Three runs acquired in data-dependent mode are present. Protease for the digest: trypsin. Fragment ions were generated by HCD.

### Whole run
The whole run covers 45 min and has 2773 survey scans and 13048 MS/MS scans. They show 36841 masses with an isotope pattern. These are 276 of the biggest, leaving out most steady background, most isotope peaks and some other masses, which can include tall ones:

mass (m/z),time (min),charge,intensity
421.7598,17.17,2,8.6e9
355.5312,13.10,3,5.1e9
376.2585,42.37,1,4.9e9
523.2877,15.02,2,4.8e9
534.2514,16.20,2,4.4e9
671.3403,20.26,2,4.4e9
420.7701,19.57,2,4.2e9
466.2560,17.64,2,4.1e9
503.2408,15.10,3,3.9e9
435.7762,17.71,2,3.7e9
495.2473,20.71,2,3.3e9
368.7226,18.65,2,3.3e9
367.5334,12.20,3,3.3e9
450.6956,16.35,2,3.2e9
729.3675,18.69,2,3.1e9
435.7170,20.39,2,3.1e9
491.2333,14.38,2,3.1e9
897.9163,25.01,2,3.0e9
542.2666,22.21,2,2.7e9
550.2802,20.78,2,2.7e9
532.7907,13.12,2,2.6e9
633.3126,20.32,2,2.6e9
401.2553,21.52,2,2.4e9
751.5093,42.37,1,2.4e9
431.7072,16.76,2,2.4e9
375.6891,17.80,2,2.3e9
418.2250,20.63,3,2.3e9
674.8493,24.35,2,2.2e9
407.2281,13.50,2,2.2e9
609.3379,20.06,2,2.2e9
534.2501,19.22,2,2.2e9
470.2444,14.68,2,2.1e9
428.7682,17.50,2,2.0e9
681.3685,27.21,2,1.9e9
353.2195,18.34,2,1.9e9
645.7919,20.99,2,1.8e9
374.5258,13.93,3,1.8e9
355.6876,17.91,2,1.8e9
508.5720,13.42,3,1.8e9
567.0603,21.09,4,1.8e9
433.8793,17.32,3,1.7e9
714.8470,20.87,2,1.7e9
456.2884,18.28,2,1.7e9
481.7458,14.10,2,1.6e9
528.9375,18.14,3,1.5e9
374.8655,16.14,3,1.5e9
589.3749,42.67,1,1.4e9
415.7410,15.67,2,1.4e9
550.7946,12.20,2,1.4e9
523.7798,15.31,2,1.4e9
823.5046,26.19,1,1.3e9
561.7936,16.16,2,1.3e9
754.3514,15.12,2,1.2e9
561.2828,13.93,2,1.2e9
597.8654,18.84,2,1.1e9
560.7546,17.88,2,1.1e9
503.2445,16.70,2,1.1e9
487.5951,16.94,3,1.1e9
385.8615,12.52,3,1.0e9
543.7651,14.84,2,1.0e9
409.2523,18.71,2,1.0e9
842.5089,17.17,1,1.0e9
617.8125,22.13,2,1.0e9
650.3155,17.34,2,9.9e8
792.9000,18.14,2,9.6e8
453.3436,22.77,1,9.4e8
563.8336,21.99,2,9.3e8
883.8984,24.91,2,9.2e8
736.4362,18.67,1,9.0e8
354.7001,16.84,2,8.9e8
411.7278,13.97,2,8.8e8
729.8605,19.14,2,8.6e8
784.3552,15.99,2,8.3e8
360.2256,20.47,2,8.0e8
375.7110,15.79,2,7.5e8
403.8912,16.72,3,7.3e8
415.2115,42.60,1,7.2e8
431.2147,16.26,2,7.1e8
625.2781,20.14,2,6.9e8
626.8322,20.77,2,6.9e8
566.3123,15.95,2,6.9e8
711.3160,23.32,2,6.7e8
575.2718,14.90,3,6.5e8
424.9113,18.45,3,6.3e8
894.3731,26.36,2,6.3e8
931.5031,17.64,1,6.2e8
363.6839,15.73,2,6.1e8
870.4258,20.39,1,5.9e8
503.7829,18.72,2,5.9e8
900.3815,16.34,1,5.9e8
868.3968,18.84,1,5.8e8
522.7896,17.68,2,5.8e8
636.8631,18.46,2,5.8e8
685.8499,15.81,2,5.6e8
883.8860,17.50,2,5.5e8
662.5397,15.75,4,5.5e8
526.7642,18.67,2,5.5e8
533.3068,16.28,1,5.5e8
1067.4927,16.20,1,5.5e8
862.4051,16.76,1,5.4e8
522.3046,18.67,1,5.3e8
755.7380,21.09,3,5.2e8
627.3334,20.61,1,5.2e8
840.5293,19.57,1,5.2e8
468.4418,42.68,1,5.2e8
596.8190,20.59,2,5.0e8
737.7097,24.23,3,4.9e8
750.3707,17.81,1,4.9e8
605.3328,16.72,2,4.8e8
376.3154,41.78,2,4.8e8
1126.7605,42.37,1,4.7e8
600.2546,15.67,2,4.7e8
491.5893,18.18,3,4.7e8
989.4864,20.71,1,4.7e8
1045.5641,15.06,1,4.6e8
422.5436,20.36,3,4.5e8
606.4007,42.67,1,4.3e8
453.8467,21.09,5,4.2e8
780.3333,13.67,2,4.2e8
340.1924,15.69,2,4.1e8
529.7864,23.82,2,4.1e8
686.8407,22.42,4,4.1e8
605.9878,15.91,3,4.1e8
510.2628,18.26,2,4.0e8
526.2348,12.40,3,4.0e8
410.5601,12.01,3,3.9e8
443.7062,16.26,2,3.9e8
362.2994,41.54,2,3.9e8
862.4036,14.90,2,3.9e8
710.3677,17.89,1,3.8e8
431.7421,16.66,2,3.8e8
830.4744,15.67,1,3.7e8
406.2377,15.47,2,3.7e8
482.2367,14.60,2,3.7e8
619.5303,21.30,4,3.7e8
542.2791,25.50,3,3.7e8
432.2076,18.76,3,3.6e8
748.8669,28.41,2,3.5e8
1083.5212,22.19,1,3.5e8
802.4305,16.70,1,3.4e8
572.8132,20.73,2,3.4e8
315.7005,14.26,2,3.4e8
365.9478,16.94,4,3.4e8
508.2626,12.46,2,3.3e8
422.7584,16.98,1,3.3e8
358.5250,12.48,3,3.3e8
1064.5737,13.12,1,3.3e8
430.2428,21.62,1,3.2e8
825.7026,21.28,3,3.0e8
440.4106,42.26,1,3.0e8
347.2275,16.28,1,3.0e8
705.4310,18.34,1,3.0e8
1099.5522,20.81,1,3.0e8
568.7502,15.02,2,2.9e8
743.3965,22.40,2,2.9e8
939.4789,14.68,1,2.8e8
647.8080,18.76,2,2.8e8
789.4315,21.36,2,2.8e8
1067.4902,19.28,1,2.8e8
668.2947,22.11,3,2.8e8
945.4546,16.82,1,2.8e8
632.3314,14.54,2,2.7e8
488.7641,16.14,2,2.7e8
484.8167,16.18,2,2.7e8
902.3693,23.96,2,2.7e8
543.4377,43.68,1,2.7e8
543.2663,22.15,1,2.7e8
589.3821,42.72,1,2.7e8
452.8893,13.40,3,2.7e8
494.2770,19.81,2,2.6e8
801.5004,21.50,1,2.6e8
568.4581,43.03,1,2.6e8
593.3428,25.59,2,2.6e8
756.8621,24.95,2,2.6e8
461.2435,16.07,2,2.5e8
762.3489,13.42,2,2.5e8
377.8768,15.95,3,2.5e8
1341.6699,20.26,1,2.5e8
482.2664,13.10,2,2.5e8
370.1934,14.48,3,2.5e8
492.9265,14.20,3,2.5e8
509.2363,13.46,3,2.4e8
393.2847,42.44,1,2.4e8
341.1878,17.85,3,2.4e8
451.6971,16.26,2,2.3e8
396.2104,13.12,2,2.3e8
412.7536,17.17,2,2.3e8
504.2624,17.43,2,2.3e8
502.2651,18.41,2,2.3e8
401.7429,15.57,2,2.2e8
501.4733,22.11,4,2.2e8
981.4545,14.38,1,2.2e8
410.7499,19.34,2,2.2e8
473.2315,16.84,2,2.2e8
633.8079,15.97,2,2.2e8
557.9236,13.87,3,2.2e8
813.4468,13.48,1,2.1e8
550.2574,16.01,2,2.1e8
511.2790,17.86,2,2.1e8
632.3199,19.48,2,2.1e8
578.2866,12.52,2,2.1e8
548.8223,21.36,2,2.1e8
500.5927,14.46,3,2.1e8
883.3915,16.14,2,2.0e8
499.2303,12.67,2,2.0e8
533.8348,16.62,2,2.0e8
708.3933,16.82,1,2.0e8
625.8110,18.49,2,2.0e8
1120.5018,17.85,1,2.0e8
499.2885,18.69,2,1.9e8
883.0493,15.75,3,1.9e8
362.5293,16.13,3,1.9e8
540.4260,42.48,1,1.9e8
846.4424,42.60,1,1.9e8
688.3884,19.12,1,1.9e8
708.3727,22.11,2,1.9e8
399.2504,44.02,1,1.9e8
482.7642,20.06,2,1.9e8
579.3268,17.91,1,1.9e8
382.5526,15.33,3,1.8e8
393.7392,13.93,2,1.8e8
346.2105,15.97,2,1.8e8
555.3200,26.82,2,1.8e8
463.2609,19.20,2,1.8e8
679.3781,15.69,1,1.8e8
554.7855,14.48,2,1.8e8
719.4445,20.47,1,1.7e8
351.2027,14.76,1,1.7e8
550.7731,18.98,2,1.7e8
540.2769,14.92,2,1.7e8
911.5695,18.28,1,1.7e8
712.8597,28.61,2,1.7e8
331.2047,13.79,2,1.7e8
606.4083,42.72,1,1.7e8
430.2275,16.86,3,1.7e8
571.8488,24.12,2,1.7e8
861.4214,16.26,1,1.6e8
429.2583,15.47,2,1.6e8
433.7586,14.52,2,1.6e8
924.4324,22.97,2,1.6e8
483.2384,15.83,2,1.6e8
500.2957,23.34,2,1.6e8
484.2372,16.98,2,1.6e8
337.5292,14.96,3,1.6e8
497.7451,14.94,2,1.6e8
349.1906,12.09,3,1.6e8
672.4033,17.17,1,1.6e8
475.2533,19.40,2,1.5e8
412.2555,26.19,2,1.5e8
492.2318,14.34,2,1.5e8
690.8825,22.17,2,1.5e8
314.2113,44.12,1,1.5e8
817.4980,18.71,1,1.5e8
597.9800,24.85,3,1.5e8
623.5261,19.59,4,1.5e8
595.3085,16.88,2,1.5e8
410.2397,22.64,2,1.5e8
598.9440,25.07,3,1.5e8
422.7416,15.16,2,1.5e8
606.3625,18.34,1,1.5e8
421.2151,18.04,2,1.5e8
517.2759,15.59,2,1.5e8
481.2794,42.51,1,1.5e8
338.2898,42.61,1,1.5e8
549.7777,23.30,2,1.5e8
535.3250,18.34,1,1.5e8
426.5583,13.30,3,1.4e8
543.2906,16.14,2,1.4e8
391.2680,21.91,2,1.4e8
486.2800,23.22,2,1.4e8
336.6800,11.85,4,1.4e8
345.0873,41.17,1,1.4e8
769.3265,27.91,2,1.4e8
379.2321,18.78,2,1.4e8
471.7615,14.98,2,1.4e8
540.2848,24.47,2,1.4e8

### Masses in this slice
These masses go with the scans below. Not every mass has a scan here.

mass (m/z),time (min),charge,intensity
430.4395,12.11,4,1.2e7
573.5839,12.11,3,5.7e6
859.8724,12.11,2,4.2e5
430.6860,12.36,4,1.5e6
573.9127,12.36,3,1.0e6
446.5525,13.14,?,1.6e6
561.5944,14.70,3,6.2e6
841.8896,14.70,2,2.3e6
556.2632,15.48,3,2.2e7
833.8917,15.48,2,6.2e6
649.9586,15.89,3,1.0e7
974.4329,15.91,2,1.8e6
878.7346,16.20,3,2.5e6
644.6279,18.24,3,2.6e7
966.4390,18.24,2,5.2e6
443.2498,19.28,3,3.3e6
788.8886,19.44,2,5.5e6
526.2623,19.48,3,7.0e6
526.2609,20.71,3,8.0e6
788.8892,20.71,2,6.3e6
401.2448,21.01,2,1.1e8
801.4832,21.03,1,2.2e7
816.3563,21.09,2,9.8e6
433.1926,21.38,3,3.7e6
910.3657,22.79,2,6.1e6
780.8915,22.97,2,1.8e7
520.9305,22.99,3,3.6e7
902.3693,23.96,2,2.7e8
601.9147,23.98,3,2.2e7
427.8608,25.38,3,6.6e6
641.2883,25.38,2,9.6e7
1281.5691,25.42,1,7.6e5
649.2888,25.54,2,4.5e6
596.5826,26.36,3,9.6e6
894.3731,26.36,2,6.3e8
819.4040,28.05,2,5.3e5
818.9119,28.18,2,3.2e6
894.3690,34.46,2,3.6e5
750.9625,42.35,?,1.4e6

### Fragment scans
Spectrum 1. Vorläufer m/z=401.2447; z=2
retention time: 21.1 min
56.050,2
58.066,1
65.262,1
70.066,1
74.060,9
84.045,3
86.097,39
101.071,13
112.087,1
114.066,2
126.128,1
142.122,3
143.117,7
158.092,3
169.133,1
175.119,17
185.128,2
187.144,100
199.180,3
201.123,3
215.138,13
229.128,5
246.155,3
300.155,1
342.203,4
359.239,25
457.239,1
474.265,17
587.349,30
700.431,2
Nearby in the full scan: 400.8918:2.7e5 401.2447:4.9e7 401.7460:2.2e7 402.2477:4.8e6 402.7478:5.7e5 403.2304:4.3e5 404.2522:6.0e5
Best candidate: TLLDIAR (prob. 0.99)
Annotation:
a2: 187.14
Imm-L/I: 86.10
y5: 587.35
y3: 359.24
y4: 474.27
y1: 175.12
b2: 215.14
a1: 74.06
y2-17: 229.13
y6-17(2+): 342.20
y1-17: 158.09
y2: 246.16
internal-IA: 185.13
y6: 700.43
Imm-R-17: 112.09
internal-DIA: 300.16
y4-17: 457.24

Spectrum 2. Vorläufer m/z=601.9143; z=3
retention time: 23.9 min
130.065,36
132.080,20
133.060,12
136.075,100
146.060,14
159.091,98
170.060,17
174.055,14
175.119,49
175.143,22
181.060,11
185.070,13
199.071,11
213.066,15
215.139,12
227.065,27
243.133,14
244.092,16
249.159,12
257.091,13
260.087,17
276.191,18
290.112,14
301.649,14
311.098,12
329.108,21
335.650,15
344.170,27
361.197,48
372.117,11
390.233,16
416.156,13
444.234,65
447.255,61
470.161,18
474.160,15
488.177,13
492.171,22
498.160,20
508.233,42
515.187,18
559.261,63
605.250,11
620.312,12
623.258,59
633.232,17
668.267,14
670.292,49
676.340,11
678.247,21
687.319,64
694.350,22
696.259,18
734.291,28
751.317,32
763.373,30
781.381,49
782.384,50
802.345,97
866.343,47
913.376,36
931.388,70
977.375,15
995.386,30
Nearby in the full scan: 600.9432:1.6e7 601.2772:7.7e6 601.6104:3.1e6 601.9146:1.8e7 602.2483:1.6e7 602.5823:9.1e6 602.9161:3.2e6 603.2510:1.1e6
Best candidate: WSDGSYLEDQDM(ox)WR (prob. 0.99)
Annotation:
Imm-Y: 136.08
Imm-W: 159.09
y6-64: 802.35
y7-64: 931.39
y3-64: 444.23
y5-64: 687.32
y4-64: 559.26
y4: 623.26
y1: 175.12
y2: 361.20
y6: 866.34
y3: 508.23
y5: 751.32
y7: 995.39
y5-17: 734.29
y2-17: 344.17
b6-18: 678.25
b6: 696.26
b5-18: 515.19
internal-SDG: 260.09
y7-18: 977.38
a6: 668.27
y4-18: 605.25

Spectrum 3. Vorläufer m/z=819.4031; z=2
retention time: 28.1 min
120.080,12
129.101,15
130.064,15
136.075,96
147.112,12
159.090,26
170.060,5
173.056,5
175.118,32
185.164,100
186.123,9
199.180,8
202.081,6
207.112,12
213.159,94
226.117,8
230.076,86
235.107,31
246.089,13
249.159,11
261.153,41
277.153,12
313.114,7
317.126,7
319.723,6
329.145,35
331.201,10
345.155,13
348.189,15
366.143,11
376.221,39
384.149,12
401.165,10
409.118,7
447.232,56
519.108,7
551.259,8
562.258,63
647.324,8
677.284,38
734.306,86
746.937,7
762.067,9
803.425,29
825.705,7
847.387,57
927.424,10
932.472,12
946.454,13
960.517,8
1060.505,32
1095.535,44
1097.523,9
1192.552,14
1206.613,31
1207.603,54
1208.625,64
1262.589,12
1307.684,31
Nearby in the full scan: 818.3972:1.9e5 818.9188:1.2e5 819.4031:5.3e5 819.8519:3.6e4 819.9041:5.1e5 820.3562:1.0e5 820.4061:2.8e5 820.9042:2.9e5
Best candidate: VLYAMNVLGN(deam)DWNK (prob. 0.98)
Annotation:
a2: 185.16
Imm-Y: 136.08
b2: 213.16
y6: 734.31
y4: 562.26
y7: 847.39
y3: 447.23
y2: 261.15
b3: 376.22
y5: 677.28
y9: 1060.51
internal-YA: 235.11
Imm-W: 159.09
internal-LYA: 348.19
y1-18: 129.10
internal-MN: 246.09
internal-MNV: 345.16
y8: 946.45
internal-YA-28: 207.11
y11: 1262.59
y1: 147.11
internal-LY: 277.15
internal-YAM: 366.14
internal-LY-28: 249.16
internal-LGN(deam)D: 401.17
internal-AMN: 317.13
internal-GN(deam): 173.06

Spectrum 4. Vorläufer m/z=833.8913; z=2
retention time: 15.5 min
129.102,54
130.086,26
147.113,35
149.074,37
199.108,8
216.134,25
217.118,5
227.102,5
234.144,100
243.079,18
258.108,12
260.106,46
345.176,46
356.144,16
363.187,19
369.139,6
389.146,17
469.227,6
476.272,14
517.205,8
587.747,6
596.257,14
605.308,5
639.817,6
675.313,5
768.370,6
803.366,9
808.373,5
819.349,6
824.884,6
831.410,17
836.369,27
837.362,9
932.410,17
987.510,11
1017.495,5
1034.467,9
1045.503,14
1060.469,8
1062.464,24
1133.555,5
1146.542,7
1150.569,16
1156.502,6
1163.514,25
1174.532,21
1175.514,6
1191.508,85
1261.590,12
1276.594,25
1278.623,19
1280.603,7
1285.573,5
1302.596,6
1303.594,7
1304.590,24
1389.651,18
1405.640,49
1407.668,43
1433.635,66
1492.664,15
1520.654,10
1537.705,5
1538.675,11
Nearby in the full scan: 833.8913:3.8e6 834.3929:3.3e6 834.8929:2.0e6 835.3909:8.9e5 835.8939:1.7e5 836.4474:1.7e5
Best candidate: MQEQYRPEEIESK (prob. 0.99)
Annotation:
y2: 234.14
b9: 1191.51
b11: 1433.64
y1-18: 129.10
a11: 1405.64
b2: 260.11
y3-18: 345.18
y11: 1407.67
y1: 147.11
b6: 836.37
y1-17: 130.09
y2-18: 216.13
a9: 1163.51
a10: 1276.59
b10: 1304.59
b8: 1062.46
y10: 1278.62
y3: 363.19
b2-17: 243.08
y11-18: 1389.65
y7: 831.41
b3: 389.15
y9: 1150.57
internal-PEE: 356.14
a12: 1492.66
b9(2+): 596.26
y4: 476.27
y10-17: 1261.59
internal-QE: 258.11
y8: 987.51
b12: 1520.65
a8: 1034.47
internal-PE-28: 199.11
b4: 517.21
p-18(2+): 824.88
y10(2+): 639.82
b6-17: 819.35
y12(2+): 768.37
b9-17(2+): 587.75
internal-PEEI: 469.23
internal-PE: 227.10
y2-17: 217.12
a6: 808.37
y5: 605.31
y9-17: 1133.56

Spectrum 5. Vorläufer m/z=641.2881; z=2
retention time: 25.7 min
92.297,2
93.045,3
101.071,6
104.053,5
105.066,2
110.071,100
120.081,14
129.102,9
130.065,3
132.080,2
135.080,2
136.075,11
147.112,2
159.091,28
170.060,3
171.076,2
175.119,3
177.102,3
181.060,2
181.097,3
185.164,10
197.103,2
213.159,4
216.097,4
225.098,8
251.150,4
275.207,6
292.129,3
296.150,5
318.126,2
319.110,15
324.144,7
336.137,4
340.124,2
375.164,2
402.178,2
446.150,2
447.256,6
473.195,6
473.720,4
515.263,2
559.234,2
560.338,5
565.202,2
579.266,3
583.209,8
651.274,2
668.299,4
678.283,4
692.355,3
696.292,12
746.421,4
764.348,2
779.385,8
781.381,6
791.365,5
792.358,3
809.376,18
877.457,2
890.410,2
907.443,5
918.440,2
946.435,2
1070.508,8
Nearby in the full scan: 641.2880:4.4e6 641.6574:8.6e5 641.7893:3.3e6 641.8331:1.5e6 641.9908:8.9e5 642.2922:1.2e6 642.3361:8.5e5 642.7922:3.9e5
Best candidate: HSDNELLHWM (prob. 0.99)
Annotation:
Imm-H: 110.07
Imm-W: 159.09
b7: 809.38
b6: 696.29
b5: 583.21
b2: 225.10
internal-HW: 324.14
y3: 473.20
a7: 781.38
b7-18: 791.37
Imm-M: 104.05
internal-HW-28: 296.15
y2: 336.14
internal-LH: 251.15
b8(2+): 473.72
a6: 668.30
b6-18: 678.28
b7-17: 792.36
a2: 197.10
a8: 918.44
internal-SDNE: 446.15
b5-18: 565.20
b3: 340.12
y2-18: 318.13
b8: 946.44

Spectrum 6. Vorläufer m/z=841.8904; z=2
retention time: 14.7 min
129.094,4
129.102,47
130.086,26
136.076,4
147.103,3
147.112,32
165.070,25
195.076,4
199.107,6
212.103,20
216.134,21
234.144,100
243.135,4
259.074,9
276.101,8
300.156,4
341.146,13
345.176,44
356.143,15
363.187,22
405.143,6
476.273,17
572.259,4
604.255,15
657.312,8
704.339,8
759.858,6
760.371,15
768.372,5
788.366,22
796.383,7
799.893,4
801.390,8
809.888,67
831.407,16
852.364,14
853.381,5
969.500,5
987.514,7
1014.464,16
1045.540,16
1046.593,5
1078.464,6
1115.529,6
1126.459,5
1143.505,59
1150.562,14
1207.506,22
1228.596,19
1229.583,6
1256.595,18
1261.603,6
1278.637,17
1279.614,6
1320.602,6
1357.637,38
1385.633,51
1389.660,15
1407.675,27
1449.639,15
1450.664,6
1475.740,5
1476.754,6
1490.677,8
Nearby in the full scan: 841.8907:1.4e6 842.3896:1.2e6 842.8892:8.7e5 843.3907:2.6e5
Compared with scan 4, this peptide measures about 16.00 Da heavier. The peaks in common include that scan's y3, y4, y7, y8, y9, y10, y11 and y12(2+). Shifted by that mass: scan 4's b2 to 276.10, b3 to 405.14, b6 to 852.36, b8 to 1078.46, b9 to 1207.51.
Best candidate: M(ox)QEQYRPEEIESK (prob. 0.99)
Annotation:
y2: 234.14
p-64(2+): 809.89
b9-64: 1143.51
b11-64: 1385.63
y1-18: 129.10
y3-18: 345.18
y1: 147.11
y11: 1407.68
y1-17: 130.09
b6-64: 788.37
b9: 1207.51
y3: 363.19
y2-18: 216.13
b2-64: 212.10
b10-64: 1256.60
y10: 1278.64
y4: 476.27
y7: 831.41
b8-64: 1014.46
b11: 1449.64
y11-18: 1389.66
internal-PEE: 356.14
b9(2+): 604.26
b6: 852.36
y9: 1150.56
b3-64: 341.15
b2-17: 259.07
y11(2+): 704.34
b2: 276.10
y8: 987.51
y12-17(2+): 759.86
b8: 1078.46
b3: 405.14
y10-17: 1261.60
b10: 1320.60
y12(2+): 768.37
y8-18: 969.50
internal-EI: 243.14
Imm-Y: 136.08

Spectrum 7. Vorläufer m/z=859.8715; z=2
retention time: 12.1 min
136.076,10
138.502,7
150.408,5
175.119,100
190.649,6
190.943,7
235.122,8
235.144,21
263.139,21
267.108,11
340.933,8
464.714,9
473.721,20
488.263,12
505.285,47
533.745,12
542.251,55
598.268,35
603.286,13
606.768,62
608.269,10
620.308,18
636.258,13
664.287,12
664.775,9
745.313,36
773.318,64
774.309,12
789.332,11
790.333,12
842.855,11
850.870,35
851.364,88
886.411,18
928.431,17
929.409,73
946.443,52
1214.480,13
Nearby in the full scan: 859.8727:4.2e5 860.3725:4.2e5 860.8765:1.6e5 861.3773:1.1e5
Best candidate: VYEDEHPNDDSSRR (prob. 0.99)
Annotation:
y1: 175.12
p-17(2+): 851.36
y8-17: 929.41
b6: 773.32
y10(2+): 606.77
y9(2+): 542.25
y8: 946.44
y4: 505.29
a6: 745.31
y10-17(2+): 598.27
p-18(2+): 850.87
b2: 263.14
a2: 235.14
y8(2+): 473.72
y5: 620.31
y8-18: 928.43
b10: 1214.48
b5: 636.26
y5-17: 603.29
y11(2+): 664.29
y9-17(2+): 533.75
y4-17: 488.26
internal-EH: 267.11
Imm-Y: 136.08
y8-18(2+): 464.71
internal-HP: 235.12

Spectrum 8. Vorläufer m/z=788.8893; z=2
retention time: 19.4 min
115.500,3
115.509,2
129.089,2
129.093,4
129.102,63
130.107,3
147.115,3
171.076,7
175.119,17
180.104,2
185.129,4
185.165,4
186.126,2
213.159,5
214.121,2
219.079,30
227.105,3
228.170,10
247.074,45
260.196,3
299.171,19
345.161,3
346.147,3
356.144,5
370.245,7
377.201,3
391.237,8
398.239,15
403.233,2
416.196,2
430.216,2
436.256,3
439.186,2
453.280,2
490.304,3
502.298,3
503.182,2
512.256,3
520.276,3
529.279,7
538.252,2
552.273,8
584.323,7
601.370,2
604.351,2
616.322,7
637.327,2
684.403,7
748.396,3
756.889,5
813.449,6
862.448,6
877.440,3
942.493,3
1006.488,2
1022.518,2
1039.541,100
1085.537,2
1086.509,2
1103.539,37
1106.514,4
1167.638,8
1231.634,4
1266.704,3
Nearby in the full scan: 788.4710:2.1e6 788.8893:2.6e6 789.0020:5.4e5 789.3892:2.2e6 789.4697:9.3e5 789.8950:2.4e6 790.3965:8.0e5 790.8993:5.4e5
Best candidate: DMVKPEEM(ox)VVLDR (prob. 0.99)
Annotation:
y9-64: 1039.54
b2: 247.07
y9: 1103.54
a2: 219.08
y1: 175.12
y10-64: 1167.64
y9(2+): 552.27
y6-64: 684.40
y10(2+): 616.32
y10-64(2+): 584.32
y7-64: 813.45
p-64(2+): 756.89
internal-PEE: 356.14
y10: 1231.63
y8-64: 942.49
y4: 502.30
b3: 346.15
y7: 877.44
y6: 748.40
y9-64(2+): 520.28
y11-64: 1266.70
y3: 403.23
y5: 601.37
y9-18: 1085.54
y8: 1006.49
internal-PEEM(ox): 503.18
y7-18(2+): 430.22
y9-17: 1086.51

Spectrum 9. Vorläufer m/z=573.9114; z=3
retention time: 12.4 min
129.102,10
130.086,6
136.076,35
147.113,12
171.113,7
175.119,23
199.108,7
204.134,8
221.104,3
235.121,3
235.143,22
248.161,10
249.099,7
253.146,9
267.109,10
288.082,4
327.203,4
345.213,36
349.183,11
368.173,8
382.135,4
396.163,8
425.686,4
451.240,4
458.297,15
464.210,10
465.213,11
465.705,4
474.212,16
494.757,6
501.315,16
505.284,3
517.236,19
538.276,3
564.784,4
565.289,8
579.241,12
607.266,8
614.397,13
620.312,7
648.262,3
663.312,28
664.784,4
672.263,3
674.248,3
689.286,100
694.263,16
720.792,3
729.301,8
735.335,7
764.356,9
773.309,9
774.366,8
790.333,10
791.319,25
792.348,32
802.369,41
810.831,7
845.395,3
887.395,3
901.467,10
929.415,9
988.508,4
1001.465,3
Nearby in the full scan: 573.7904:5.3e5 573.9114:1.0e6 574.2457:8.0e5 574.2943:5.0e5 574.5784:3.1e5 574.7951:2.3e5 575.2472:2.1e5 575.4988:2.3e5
Against scan 7, the neutral mass is about 0.98 Da heavier. Shared peaks include scan 7's b6, y1, y4 and y5. Moved by the same mass, divided by the ion's charge: scan 7's y8(2+) to 474.21, y10(2+) to 607.27, y11(2+) to 664.78.
Best candidate: VYEDEHPN(deam)DDSSRR (prob. 0.99)
Annotation:
Imm-Y: 136.08
y1: 175.12
a2: 235.14
y8(2+): 474.21
b6: 773.31
y8-18: 929.42
y4(2+): 253.15
y12(2+): 729.30
y10(2+): 607.27
y6(2+): 368.17
y13(2+): 810.83
y6: 735.34
y5: 620.31
y8-17(2+): 465.71
y11(2+): 664.78
y7(2+): 425.69
internal-DEH: 382.14
y12-17(2+): 720.79
y4: 505.28

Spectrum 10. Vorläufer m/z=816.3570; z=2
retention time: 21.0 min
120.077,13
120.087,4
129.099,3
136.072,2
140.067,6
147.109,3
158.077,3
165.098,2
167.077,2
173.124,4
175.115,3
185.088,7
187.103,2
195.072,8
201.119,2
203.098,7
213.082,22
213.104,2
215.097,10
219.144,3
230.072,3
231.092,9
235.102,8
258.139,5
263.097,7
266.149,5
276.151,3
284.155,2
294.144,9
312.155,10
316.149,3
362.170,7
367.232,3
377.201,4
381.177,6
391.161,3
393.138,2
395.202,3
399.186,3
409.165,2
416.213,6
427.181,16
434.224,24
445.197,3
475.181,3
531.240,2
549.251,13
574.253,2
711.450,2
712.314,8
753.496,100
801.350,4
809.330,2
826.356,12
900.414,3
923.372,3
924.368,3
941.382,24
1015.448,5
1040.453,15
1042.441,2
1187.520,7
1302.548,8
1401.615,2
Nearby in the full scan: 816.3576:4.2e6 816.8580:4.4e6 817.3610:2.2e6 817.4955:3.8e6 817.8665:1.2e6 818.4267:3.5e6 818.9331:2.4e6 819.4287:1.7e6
Best candidate: ETVDFVDNYDGTEK (prob. 0.99)
Annotation:
y4: 434.22
y8: 941.38
b4-18: 427.18
y9: 1040.45
y5: 549.25
y7: 826.36
b3-18: 312.16
y11: 1302.55
y6: 712.31
y10: 1187.52
internal-VDF: 362.17
y4-18: 416.21
y3: 377.20
y8-18 13C: 924.37
y8-18: 923.37
internal-TVD: 316.15
b5-18: 574.25
y12: 1401.62
y5-18: 531.24
internal-DNY: 393.14
y7-17: 809.33

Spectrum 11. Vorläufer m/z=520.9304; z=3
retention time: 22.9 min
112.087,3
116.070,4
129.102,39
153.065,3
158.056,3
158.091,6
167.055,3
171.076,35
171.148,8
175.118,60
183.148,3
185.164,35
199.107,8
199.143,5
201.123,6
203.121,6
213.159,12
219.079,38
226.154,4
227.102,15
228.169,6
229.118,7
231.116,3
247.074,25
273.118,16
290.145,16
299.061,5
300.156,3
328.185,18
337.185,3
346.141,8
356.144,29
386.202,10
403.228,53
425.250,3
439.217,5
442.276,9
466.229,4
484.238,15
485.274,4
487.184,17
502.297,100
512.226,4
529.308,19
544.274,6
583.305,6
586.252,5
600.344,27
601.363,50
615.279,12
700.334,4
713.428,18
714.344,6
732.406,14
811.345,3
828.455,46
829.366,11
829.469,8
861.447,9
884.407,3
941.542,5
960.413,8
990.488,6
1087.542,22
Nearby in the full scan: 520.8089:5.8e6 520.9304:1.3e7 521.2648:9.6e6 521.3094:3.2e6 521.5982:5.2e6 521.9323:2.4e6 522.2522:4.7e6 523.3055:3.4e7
Against scan 8, the neutral mass is about 15.99 Da lighter. Recurring here: scan 8's b2, b3, y1, y3, y4 and y5. Shifted by that mass, divided by the ion's charge: scan 8's y6 to 732.41, y7 to 861.45, y8 to 990.49, y9 to 1087.54, y9(2+) to 544.27.
Best candidate: DMVKPEEMVVLDR (prob. 0.99)
Annotation:
y4: 502.30
y1: 175.12
y3: 403.23
y5: 601.36
a2: 219.08
internal-PEE: 356.14
b2: 247.07
y9: 1087.54
internal-PEEM: 487.18
y2: 290.15
y2-17: 273.12
internal-KPEE: 484.24
internal-PE: 227.10
y6: 732.41
b7: 829.37
y3-17: 386.20
y7: 861.45
b8: 960.41
internal-VV-28: 171.15
b3: 346.14
internal-PE-28: 199.11
internal-LD: 229.12
y1-17: 158.09
internal-VK: 228.17
internal-LD-28: 201.12
internal-MV-28: 203.12
y9(2+): 544.27
y8: 990.49
internal-PEEMV: 586.25
internal-VV: 199.14
internal-KP: 226.15
y4-17: 485.27
b6: 700.33
Imm-R-17: 112.09
internal-MV: 231.12
Probably mixed in: VLDLASPIGR, charge 2, m/z 520.81; its peaks: b2 213.16, b3 328.19, y4 442.28, y5 529.31, y6 600.34, y7 713.43, y8 828.46, y9 941.54

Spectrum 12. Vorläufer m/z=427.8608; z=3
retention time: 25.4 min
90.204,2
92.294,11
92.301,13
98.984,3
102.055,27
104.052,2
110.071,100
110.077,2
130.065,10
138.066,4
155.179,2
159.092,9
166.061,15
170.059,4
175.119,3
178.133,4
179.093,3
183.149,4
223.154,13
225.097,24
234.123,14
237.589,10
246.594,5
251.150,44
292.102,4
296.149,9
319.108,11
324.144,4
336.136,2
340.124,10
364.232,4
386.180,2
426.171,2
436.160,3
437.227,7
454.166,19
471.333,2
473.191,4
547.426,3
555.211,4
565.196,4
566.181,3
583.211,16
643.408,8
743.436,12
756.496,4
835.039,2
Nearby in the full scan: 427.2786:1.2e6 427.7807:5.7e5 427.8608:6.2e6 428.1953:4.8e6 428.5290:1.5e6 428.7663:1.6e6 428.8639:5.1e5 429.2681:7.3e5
The same neutral mass as scan 5, in a different charge state and at about the same time. The peaks in common include scan 5's b2, b3, b5, y2 and y3.
Best candidate: HSDNELLHWM (prob. 0.99)
Annotation:
Imm-H: 110.07
internal-LH: 251.15
Imm-E: 102.06
b2: 225.10
b4: 454.17
b5: 583.21
internal-LH-28: 223.15
b3: 340.12
Imm-W: 159.09
internal-HW-28: 296.15
internal-LHW: 437.23
internal-LLH: 364.23
y3: 473.19
internal-HW: 324.14
b5-18: 565.20
a5: 555.21
b5-17: 566.18
b4-18: 436.16
a4: 426.17
y2: 336.14
Imm-M: 104.05

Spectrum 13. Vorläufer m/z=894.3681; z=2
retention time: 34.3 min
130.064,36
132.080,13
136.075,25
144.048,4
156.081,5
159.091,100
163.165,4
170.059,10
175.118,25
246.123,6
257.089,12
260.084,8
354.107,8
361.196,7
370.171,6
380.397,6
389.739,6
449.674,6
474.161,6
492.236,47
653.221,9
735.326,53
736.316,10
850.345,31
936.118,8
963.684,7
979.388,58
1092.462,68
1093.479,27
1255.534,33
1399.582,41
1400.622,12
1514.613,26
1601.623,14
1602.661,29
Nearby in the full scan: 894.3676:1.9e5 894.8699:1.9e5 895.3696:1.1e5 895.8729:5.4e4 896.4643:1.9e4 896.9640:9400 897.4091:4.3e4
Relative to scan 2, the neutral mass is about 16.00 Da lighter. Recurring here: scan 2's y1 and y2. Moved by the same mass: that scan's y3 to 492.24, y5 to 735.33, y6 to 850.35, y7 to 979.39.
Best candidate: WSDGSYLEDQDMWR (prob. 0.99)
Annotation:
Imm-W: 159.09
y8: 1092.46
y7: 979.39
y5: 735.33
y3: 492.24
y11: 1399.58
y9: 1255.53
y6: 850.35
y12: 1514.61
Imm-Y: 136.08
y1: 175.12
internal-SDG: 260.08
y2: 361.20
a2: 246.12

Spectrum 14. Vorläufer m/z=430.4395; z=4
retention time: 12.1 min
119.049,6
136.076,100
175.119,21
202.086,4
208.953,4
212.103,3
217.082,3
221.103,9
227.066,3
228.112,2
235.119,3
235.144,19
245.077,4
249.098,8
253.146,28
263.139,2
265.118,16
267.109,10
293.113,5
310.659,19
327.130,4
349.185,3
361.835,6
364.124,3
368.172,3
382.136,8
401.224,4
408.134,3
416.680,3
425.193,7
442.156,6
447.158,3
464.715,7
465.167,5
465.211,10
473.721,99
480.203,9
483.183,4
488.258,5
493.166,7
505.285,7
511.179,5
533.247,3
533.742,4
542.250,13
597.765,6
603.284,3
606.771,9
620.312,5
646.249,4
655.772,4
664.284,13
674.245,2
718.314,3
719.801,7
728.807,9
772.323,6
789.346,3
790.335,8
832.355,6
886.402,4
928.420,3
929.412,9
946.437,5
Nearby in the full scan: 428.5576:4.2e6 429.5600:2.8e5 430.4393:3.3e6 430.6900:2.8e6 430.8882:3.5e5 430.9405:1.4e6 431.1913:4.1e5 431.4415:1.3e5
The same neutral mass as scan 7, in a different charge state and at about the same time. Recurring here: that scan's y1, y4, y5, y8, y8(2+), y9(2+), y10(2+) and y11(2+).
Best candidate: VYEDEHPNDDSSRR (prob. 0.99)
Annotation:
Imm-Y: 136.08
y8(2+): 473.72
y4(2+): 253.15
y1: 175.12
a2: 235.14
y5(2+): 310.66
internal-YE-28: 265.12
y11(2+): 664.28
y9(2+): 542.25
internal-EH: 267.11
y8-17(2+): 465.21
y12(2+): 728.81
y8-17: 929.41
y10(2+): 606.77
internal-DEH: 382.14
internal-EH-18: 249.10
y7(2+): 425.19
y4: 505.29
y8-18(2+): 464.72
y12-18(2+): 719.80
y7-17: 832.36
y10-18(2+): 597.77
y9(3+): 361.84
internal-PNDD: 442.16
internal-YE: 293.11
y4-17: 488.26
y5: 620.31
internal-EDEH: 511.18
y8: 946.44
y11-17(2+): 655.77
internal-ED: 245.08
y9-17(2+): 533.74
y3-17: 401.22
internal-PND: 327.13
internal-DEH-18: 364.12
y6(2+): 368.17
y9-18(2+): 533.25
y8-18: 928.42
internal-PN: 212.10
internal-ED-18: 227.07
internal-HP: 235.12
y6-17: 718.31
y5-17: 603.28
y7-17(2+): 416.68
internal-ED-28: 217.08
b2: 263.14

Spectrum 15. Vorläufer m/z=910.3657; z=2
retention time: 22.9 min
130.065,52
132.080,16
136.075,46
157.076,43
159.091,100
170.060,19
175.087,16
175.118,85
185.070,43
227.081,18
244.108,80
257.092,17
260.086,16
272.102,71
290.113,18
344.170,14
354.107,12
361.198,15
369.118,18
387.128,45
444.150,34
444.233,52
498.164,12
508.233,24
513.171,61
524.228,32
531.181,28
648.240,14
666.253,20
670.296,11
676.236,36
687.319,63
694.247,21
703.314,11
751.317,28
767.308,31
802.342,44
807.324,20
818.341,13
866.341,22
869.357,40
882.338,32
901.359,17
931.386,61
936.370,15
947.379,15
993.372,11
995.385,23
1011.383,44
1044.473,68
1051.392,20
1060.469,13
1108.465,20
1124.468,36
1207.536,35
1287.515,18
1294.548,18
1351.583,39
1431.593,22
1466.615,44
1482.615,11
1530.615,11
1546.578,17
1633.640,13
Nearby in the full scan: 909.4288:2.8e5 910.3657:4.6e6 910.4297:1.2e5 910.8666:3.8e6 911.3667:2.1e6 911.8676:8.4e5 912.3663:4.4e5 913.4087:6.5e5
Compared with scan 13, the neutral mass is about 32.00 Da heavier. The peaks in common include that scan's y1 and y2. Shifted by that mass: scan 13's y3 to 524.23, y5 to 767.31, y6 to 882.34, y7 to 1011.38, y8 to 1124.47.
Best candidate: WSDGSYLEDQDM(diox)WR (prob. 0.85)
Annotation:
Imm-W: 159.09
y1: 175.12
Imm-Y: 136.08
y7: 1011.38
y8: 1124.47
y6: 882.34
y3: 524.23
y5: 767.31
y11: 1431.59
y9: 1287.52
p-18(2+): 901.36
internal-SDG: 260.09
y2: 361.20
y2-17: 344.17
y13: 1633.64
y7-18: 993.37

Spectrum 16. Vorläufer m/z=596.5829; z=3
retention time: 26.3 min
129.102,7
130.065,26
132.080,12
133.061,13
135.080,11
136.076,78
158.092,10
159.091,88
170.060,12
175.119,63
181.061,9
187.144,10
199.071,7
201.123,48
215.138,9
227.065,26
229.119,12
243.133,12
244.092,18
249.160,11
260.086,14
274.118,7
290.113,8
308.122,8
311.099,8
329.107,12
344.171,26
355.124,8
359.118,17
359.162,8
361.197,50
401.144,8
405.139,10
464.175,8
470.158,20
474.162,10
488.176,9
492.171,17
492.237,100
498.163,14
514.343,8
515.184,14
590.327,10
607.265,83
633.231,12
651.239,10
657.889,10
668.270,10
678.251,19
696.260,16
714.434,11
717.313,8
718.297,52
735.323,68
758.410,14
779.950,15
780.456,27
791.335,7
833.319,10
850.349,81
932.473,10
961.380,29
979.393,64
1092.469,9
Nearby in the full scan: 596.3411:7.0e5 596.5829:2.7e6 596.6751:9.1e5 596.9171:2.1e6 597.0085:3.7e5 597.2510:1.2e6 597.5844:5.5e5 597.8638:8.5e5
Same neutral mass as scan 13, at another charge, but 8 min earlier. Recurring here: that scan's y1, y2, y3, y5, y6, y7 and y8.
Best candidate: WSDGSYLEDQDMWR (prob. 0.99)
Annotation:
y3: 492.24
Imm-W: 159.09
y4: 607.27
y6: 850.35
Imm-Y: 136.08
y5: 735.32
y7: 979.39
y1: 175.12
y5-17: 718.30
y2: 361.20
y7-18: 961.38
y2-17: 344.17
b6-18: 678.25
internal-DQ: 244.09
internal-DQD: 359.12
b6: 696.26
internal-SDG: 260.09
b5-18: 515.18
internal-LE: 243.13
a6: 668.27
y1-17: 158.09
y6-17: 833.32
y8: 1092.47
internal-LE-28: 215.14
internal-GSY-18: 290.11
y5-18(2+): 359.16
y5-18: 717.31
internal-GSY: 308.12
b7-18: 791.34
b2: 274.12

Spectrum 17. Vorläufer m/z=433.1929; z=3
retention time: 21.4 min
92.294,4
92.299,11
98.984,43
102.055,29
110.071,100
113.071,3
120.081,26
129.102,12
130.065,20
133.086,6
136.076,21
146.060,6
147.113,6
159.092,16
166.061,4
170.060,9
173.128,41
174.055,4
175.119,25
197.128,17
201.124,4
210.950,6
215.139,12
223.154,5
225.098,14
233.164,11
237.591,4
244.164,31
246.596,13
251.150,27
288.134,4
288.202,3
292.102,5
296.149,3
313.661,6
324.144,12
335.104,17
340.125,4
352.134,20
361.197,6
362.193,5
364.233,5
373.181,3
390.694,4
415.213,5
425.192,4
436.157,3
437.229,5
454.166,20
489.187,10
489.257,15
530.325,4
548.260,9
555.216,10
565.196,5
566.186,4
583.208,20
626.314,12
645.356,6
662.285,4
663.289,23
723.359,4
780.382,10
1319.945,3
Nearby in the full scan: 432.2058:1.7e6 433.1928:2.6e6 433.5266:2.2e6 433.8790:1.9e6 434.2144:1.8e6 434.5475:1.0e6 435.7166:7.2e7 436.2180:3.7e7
Compared with scan 5, the neutral mass is about 16.00 Da heavier. The peaks in common include scan 5's b2, b3 and b5. Shifted by that mass: that scan's y2 to 352.13, y3 to 489.19.
Best candidate: HSDNELLHWM(ox) (prob. 0.70); or HSDNELLHW(ox)M (prob. 0.25)
Annotation (first sequence):
Imm-H: 110.07
Imm-E: 102.06
y2: 352.13
b4: 454.17
b5: 583.21
Imm-W: 159.09
b2: 225.10
a5: 555.22
y3: 489.19
b5-18: 565.20
internal-LLH: 364.23
internal-LHW: 437.23
b5-17: 566.19
y2-64: 288.13
y3-64: 425.19
b3: 340.13
b4-18: 436.16

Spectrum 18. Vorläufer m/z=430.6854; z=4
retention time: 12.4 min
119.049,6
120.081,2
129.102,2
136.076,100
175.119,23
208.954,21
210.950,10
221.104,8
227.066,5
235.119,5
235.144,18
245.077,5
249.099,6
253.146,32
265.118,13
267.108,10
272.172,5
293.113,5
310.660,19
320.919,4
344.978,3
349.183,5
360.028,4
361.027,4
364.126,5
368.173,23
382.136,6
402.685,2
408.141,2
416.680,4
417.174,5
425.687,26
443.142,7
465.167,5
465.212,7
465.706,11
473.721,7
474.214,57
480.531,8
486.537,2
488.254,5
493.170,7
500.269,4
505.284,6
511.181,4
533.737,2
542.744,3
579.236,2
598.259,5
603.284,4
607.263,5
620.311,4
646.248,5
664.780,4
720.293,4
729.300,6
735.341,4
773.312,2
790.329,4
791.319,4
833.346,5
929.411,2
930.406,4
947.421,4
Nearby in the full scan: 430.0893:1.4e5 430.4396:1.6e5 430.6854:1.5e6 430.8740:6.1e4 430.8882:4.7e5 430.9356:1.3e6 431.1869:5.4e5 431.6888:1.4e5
The same neutral mass as scan 9, in a different charge state and at about the same time. Recurring here: that scan's y5, y6, y6(2+), y7(2+), y8(2+), y10(2+), y11(2+) and y12(2+).
Best candidate: VYEDEHPN(deam)DDSSRR (prob. 0.99)
Annotation:
Imm-Y: 136.08
y8(2+): 474.21
y4(2+): 253.15
y7(2+): 425.69
y6(2+): 368.17
y1: 175.12
y5(2+): 310.66
a2: 235.14
internal-YE-28: 265.12
y8-17(2+): 465.71
internal-EH: 267.11
y8-18(2+): 465.21
internal-PN(deam)DD: 443.14
y4: 505.28
internal-EH-18: 249.10
internal-DEH: 382.14
y12(2+): 729.30
y10(2+): 607.26
internal-YE: 293.11
y4-17: 488.25
y10-18(2+): 598.26
internal-HP: 235.12
y7-17: 833.35
internal-ED-18: 227.07
y7-17(2+): 417.17
internal-DEH-18: 364.13
internal-ED: 245.08
y7-18(2+): 416.68
y11(2+): 664.78
y12-18(2+): 720.29
y5: 620.31
y6: 735.34
internal-EDEH: 511.18
y5-17: 603.28
y8: 947.42
y9(2+): 542.74
y12(3+): 486.54
b6: 773.31
internal-YED: 408.14
y9-18(2+): 533.74
y8-18: 929.41

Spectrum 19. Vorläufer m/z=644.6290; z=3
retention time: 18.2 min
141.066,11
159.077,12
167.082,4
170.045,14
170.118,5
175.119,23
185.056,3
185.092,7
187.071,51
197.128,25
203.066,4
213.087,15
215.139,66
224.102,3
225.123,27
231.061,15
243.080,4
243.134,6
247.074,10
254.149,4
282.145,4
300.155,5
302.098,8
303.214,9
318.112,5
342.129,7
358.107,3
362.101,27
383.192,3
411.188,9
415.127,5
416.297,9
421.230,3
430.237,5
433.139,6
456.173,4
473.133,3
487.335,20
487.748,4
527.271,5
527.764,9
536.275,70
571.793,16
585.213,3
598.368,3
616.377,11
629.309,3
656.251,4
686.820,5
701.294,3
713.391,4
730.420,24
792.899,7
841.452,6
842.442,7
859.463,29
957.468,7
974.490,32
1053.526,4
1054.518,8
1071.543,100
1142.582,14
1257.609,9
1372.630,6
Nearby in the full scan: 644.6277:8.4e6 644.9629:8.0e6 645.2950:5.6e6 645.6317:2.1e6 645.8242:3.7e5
Best candidate: ELGEMDDAPDENEALKR (prob. 0.99)
Annotation:
y9: 1071.54
y9(2+): 536.28
a2: 215.14
internal-GE: 187.07
y8: 974.49
y7: 859.46
internal-MDD: 362.10
b2-18: 225.12
y6: 730.42
y1: 175.12
y4: 487.34
y10(2+): 571.79
internal-PD: 213.09
internal-DD: 231.06
y10: 1142.58
internal-GE-28: 159.08
y5: 616.38
internal-MD: 247.07
y3: 416.30
y9-17(2+): 527.76
b4-18: 411.19
y11: 1257.61
y2: 303.21
y9-17: 1054.52
internal-DDA: 302.10
internal-PDE: 342.13
y8-17: 957.47
internal-PD-28: 185.09
y7-17: 842.44
b2: 243.13
y12: 1372.63
internal-GEMD: 433.14
y7-18: 841.45
y7(2+): 430.24
y9-18(2+): 527.27
b3: 300.16
internal-GEM: 318.11
y12(2+): 686.82
internal-PDENEA: 656.25
y8(2+): 487.75
internal-DD-28: 203.07
y6-17: 713.39
y9-18: 1053.53
internal-PDEN: 456.17
b3-18: 282.15
internal-PDENE: 585.21
y7-18(2+): 421.23
y11(2+): 629.31
y5-18: 598.37

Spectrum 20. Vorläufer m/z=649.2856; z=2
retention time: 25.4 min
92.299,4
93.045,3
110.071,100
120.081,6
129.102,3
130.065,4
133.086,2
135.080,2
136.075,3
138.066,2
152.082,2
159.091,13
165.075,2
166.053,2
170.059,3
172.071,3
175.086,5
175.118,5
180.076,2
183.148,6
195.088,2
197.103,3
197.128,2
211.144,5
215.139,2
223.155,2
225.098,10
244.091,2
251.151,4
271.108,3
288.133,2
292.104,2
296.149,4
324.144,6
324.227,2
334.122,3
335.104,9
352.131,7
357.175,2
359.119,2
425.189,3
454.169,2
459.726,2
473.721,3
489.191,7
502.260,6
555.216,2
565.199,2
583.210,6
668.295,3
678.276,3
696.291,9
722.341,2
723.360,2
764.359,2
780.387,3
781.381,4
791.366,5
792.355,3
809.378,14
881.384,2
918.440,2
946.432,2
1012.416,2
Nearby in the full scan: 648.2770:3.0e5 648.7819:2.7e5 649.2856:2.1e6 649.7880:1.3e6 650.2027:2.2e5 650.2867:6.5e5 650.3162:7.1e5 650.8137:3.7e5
Against scan 5, the neutral mass is about 16.00 Da heavier. Shared peaks include that scan's b2, b5, b6, b7, b8 and b8(2+). Moved by the same mass: that scan's y2 to 352.13, y3 to 489.19.
Best candidate: HSDNELLHWM(ox) (prob. 0.90); or HSDNELLHW(ox)M (prob. 0.10)
Annotation (first sequence):
Imm-H: 110.07
b7: 809.38
Imm-W: 159.09
b2: 225.10
b6: 696.29
y2: 352.13
y3: 489.19
internal-HW: 324.14
b5: 583.21
b7-18: 791.37
a7: 781.38
internal-LH: 251.15
internal-HW-28: 296.15
y3-64: 425.19
b6-18: 678.28
a6: 668.30
b8(2+): 473.72
b7-17: 792.36
y2-18: 334.12
a2: 197.10
internal-NEL: 357.18
internal-NE: 244.09
y1: 166.05
a8: 918.44
internal-DNE: 359.12
y2-64: 288.13
a5: 555.22
b4: 454.17
b8: 946.43
internal-LH-28: 223.16
b5-18: 565.20

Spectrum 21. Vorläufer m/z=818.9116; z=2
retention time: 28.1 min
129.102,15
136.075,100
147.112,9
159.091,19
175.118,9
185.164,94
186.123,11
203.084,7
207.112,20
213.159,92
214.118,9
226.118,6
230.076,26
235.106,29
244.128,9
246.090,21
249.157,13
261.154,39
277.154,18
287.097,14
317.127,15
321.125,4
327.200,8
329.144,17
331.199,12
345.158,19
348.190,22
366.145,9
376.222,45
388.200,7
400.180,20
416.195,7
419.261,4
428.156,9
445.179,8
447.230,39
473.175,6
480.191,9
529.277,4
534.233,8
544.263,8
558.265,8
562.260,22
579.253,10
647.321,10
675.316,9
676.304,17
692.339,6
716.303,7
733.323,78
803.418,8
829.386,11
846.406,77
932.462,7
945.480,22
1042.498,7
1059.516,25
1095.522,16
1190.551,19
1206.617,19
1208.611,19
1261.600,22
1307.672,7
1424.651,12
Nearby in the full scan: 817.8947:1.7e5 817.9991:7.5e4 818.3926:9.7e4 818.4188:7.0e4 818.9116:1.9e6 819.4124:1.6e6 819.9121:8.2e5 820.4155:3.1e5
Relative to scan 3, the neutral mass is about 0.98 Da lighter. Recurring here: that scan's b2, b3, y1, y2, y3 and y4. Moved by the same mass: scan 3's y5 to 676.30, y6 to 733.32, y7 to 846.41, y8 to 945.48, y9 to 1059.52.
Best candidate: VLYAMNVLGNDWNK (prob. 0.99)
Annotation:
Imm-Y: 136.08
a2: 185.16
b2: 213.16
y6: 733.32
y7: 846.41
b3: 376.22
y2: 261.15
y3: 447.23
internal-YA: 235.11
y9: 1059.52
internal-LYA: 348.19
y4: 562.26
y11: 1261.60
y8: 945.48
internal-MN: 246.09
internal-LGND: 400.18
internal-YA-28: 207.11
y10: 1190.55
Imm-W: 159.09
internal-MNV: 345.16
internal-LY: 277.15
y5: 676.30
y1-18: 129.10
internal-AMN: 317.13
internal-GND: 287.10
internal-LY-28: 249.16
y12: 1424.65
internal-NV-28: 186.12
y7-17: 829.39
internal-YAMN: 480.19
y2-17: 244.13
internal-YAM: 366.15
b6-17: 675.32
y1: 147.11
internal-NV: 214.12
internal-NVL: 327.20
internal-AMNV: 416.20
y9-17: 1042.50
internal-AM: 203.08
y6-17: 716.30
b6: 692.34
internal-GNDW: 473.18
Probably mixed in: DNVVIYEGELESLR, charge 2, m/z 818.42; its peaks: y1 175.12, b2 230.08, b3 329.14, y7 803.42, y8 932.46, y9 1095.52, y10 1208.61, y11 1307.67

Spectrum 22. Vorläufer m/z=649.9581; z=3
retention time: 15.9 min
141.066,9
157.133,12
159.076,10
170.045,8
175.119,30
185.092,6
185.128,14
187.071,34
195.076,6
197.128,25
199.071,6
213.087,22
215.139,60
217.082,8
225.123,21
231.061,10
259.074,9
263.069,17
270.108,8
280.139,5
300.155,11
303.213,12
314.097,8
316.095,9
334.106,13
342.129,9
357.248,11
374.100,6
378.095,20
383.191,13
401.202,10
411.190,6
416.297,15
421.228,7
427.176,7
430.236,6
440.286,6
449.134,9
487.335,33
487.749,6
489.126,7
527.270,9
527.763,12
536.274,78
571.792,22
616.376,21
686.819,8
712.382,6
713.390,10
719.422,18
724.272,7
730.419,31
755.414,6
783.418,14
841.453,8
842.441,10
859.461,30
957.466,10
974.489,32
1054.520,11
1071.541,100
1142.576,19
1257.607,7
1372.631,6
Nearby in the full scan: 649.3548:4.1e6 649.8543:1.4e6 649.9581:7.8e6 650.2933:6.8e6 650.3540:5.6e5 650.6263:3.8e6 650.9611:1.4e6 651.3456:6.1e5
Relative to scan 19, the neutral mass is about 15.99 Da heavier. Shared peaks include that scan's y8(2+), y9, y9(2+), y10, y10(2+), y11, y12 and y12(2+).
Best candidate: ELGEM(ox)DDAPDENEALKR (prob. 0.99)
Annotation:
y9: 1071.54
y9(2+): 536.27
a2: 215.14
internal-GE: 187.07
y4: 487.34
y8: 974.49
y6: 730.42
y1: 175.12
y7: 859.46
internal-PD: 213.09
y10(2+): 571.79
b2-18: 225.12
y5: 616.38
internal-M(ox)DD: 378.10
y10: 1142.58
internal-M(ox)D: 263.07
y3: 416.30
internal-GEM(ox): 334.11
y9-17(2+): 527.76
y2: 303.21
y9-17: 1054.52
b3: 300.16
y6-17: 713.39
y7-17: 842.44
internal-GE-28: 159.08
internal-DD: 231.06
y8-17: 957.47
internal-GEM(ox)D: 449.13
internal-PDE: 342.13
y9-18(2+): 527.27
internal-GEM(ox)-18: 316.10
y12(2+): 686.82
y7-18: 841.45
y11: 1257.61
y7-18(2+): 421.23
y12: 1372.63
y7(2+): 430.24
b4-18: 411.19
internal-PD-28: 185.09
y8(2+): 487.75
Probably mixed in: LADTIAAHM(ox)PLK, charge 2, m/z 648.85; its peaks: b2 185.13, y3 357.25, b4 401.20, y6 712.38, y7 783.42

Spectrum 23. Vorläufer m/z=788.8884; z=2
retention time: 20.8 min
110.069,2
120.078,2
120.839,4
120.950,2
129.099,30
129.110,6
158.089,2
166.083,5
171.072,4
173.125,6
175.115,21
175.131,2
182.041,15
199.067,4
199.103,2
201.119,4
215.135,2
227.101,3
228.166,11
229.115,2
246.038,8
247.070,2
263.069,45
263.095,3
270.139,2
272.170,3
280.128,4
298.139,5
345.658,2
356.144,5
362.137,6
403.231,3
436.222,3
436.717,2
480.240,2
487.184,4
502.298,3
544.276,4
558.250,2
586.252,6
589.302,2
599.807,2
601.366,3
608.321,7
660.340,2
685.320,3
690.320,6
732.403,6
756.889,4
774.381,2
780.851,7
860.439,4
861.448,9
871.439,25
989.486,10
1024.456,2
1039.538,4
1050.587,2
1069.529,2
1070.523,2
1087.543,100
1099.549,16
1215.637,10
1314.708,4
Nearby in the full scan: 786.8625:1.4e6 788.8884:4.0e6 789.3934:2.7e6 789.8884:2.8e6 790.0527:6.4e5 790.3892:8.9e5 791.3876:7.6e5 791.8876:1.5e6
The same precursor as scan 8. A modification may sit on another residue here, which would move the fragments between the two sites. Shared peaks include scan 8's y3, y4 and y5.
Best candidate: DM(ox)VKPEEMVVLDR (prob. 0.99)
Annotation:
y9: 1087.54
b2: 263.07
y10: 1215.64
y7: 861.45
y10(2+): 608.32
y6: 732.40
b3: 362.14
internal-PEEMV: 586.25
b3-64: 298.14
internal-PEE: 356.14
p-64(2+): 756.89
y9(2+): 544.28
internal-PEEM: 487.18
y11: 1314.71
internal-PEEMVV: 685.32
y3: 403.23
internal-PE: 227.10
y4: 502.30
y5: 601.37
y9-17: 1070.52
y10-17(2+): 599.81
y9-18: 1069.53

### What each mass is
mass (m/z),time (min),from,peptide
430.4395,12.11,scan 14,VYEDEHPNDDSSRR
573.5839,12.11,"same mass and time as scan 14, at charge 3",VYEDEHPNDDSSRR
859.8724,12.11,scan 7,VYEDEHPNDDSSRR
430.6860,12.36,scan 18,VYEDEHPN(deam)DDSSRR
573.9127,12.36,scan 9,VYEDEHPN(deam)DDSSRR
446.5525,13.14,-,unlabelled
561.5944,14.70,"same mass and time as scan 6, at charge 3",M(ox)QEQYRPEEIESK
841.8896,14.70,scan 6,M(ox)QEQYRPEEIESK
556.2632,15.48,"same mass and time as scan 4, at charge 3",MQEQYRPEEIESK
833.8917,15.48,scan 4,MQEQYRPEEIESK
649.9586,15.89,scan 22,ELGEM(ox)DDAPDENEALKR
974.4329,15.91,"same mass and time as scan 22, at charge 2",ELGEM(ox)DDAPDENEALKR
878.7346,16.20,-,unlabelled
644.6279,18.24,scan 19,ELGEMDDAPDENEALKR
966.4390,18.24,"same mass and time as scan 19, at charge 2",ELGEMDDAPDENEALKR
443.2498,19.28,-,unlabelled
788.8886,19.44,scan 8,DMVKPEEM(ox)VVLDR
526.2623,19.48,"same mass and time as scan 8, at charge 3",DMVKPEEM(ox)VVLDR
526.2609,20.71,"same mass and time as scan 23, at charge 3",DM(ox)VKPEEMVVLDR
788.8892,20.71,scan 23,DM(ox)VKPEEMVVLDR
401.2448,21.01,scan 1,TLLDIAR
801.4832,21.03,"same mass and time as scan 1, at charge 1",TLLDIAR
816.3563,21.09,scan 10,ETVDFVDNYDGTEK
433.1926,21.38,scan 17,HSDNELLHWM(ox) (site uncertain)
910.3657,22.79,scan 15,WSDGSYLEDQDM(diox)WR
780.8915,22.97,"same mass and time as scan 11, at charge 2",DMVKPEEMVVLDR
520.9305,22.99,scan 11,DMVKPEEMVVLDR
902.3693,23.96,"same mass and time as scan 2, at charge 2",WSDGSYLEDQDM(ox)WR
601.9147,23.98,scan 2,WSDGSYLEDQDM(ox)WR
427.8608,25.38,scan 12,HSDNELLHWM
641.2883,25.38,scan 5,HSDNELLHWM
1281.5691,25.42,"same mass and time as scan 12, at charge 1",HSDNELLHWM
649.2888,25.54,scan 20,HSDNELLHWM(ox) (site uncertain)
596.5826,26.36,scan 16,WSDGSYLEDQDMWR
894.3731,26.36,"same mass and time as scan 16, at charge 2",WSDGSYLEDQDMWR
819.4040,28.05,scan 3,VLYAMNVLGN(deam)DWNK
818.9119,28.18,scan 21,VLYAMNVLGNDWNK
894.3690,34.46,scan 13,WSDGSYLEDQDMWR
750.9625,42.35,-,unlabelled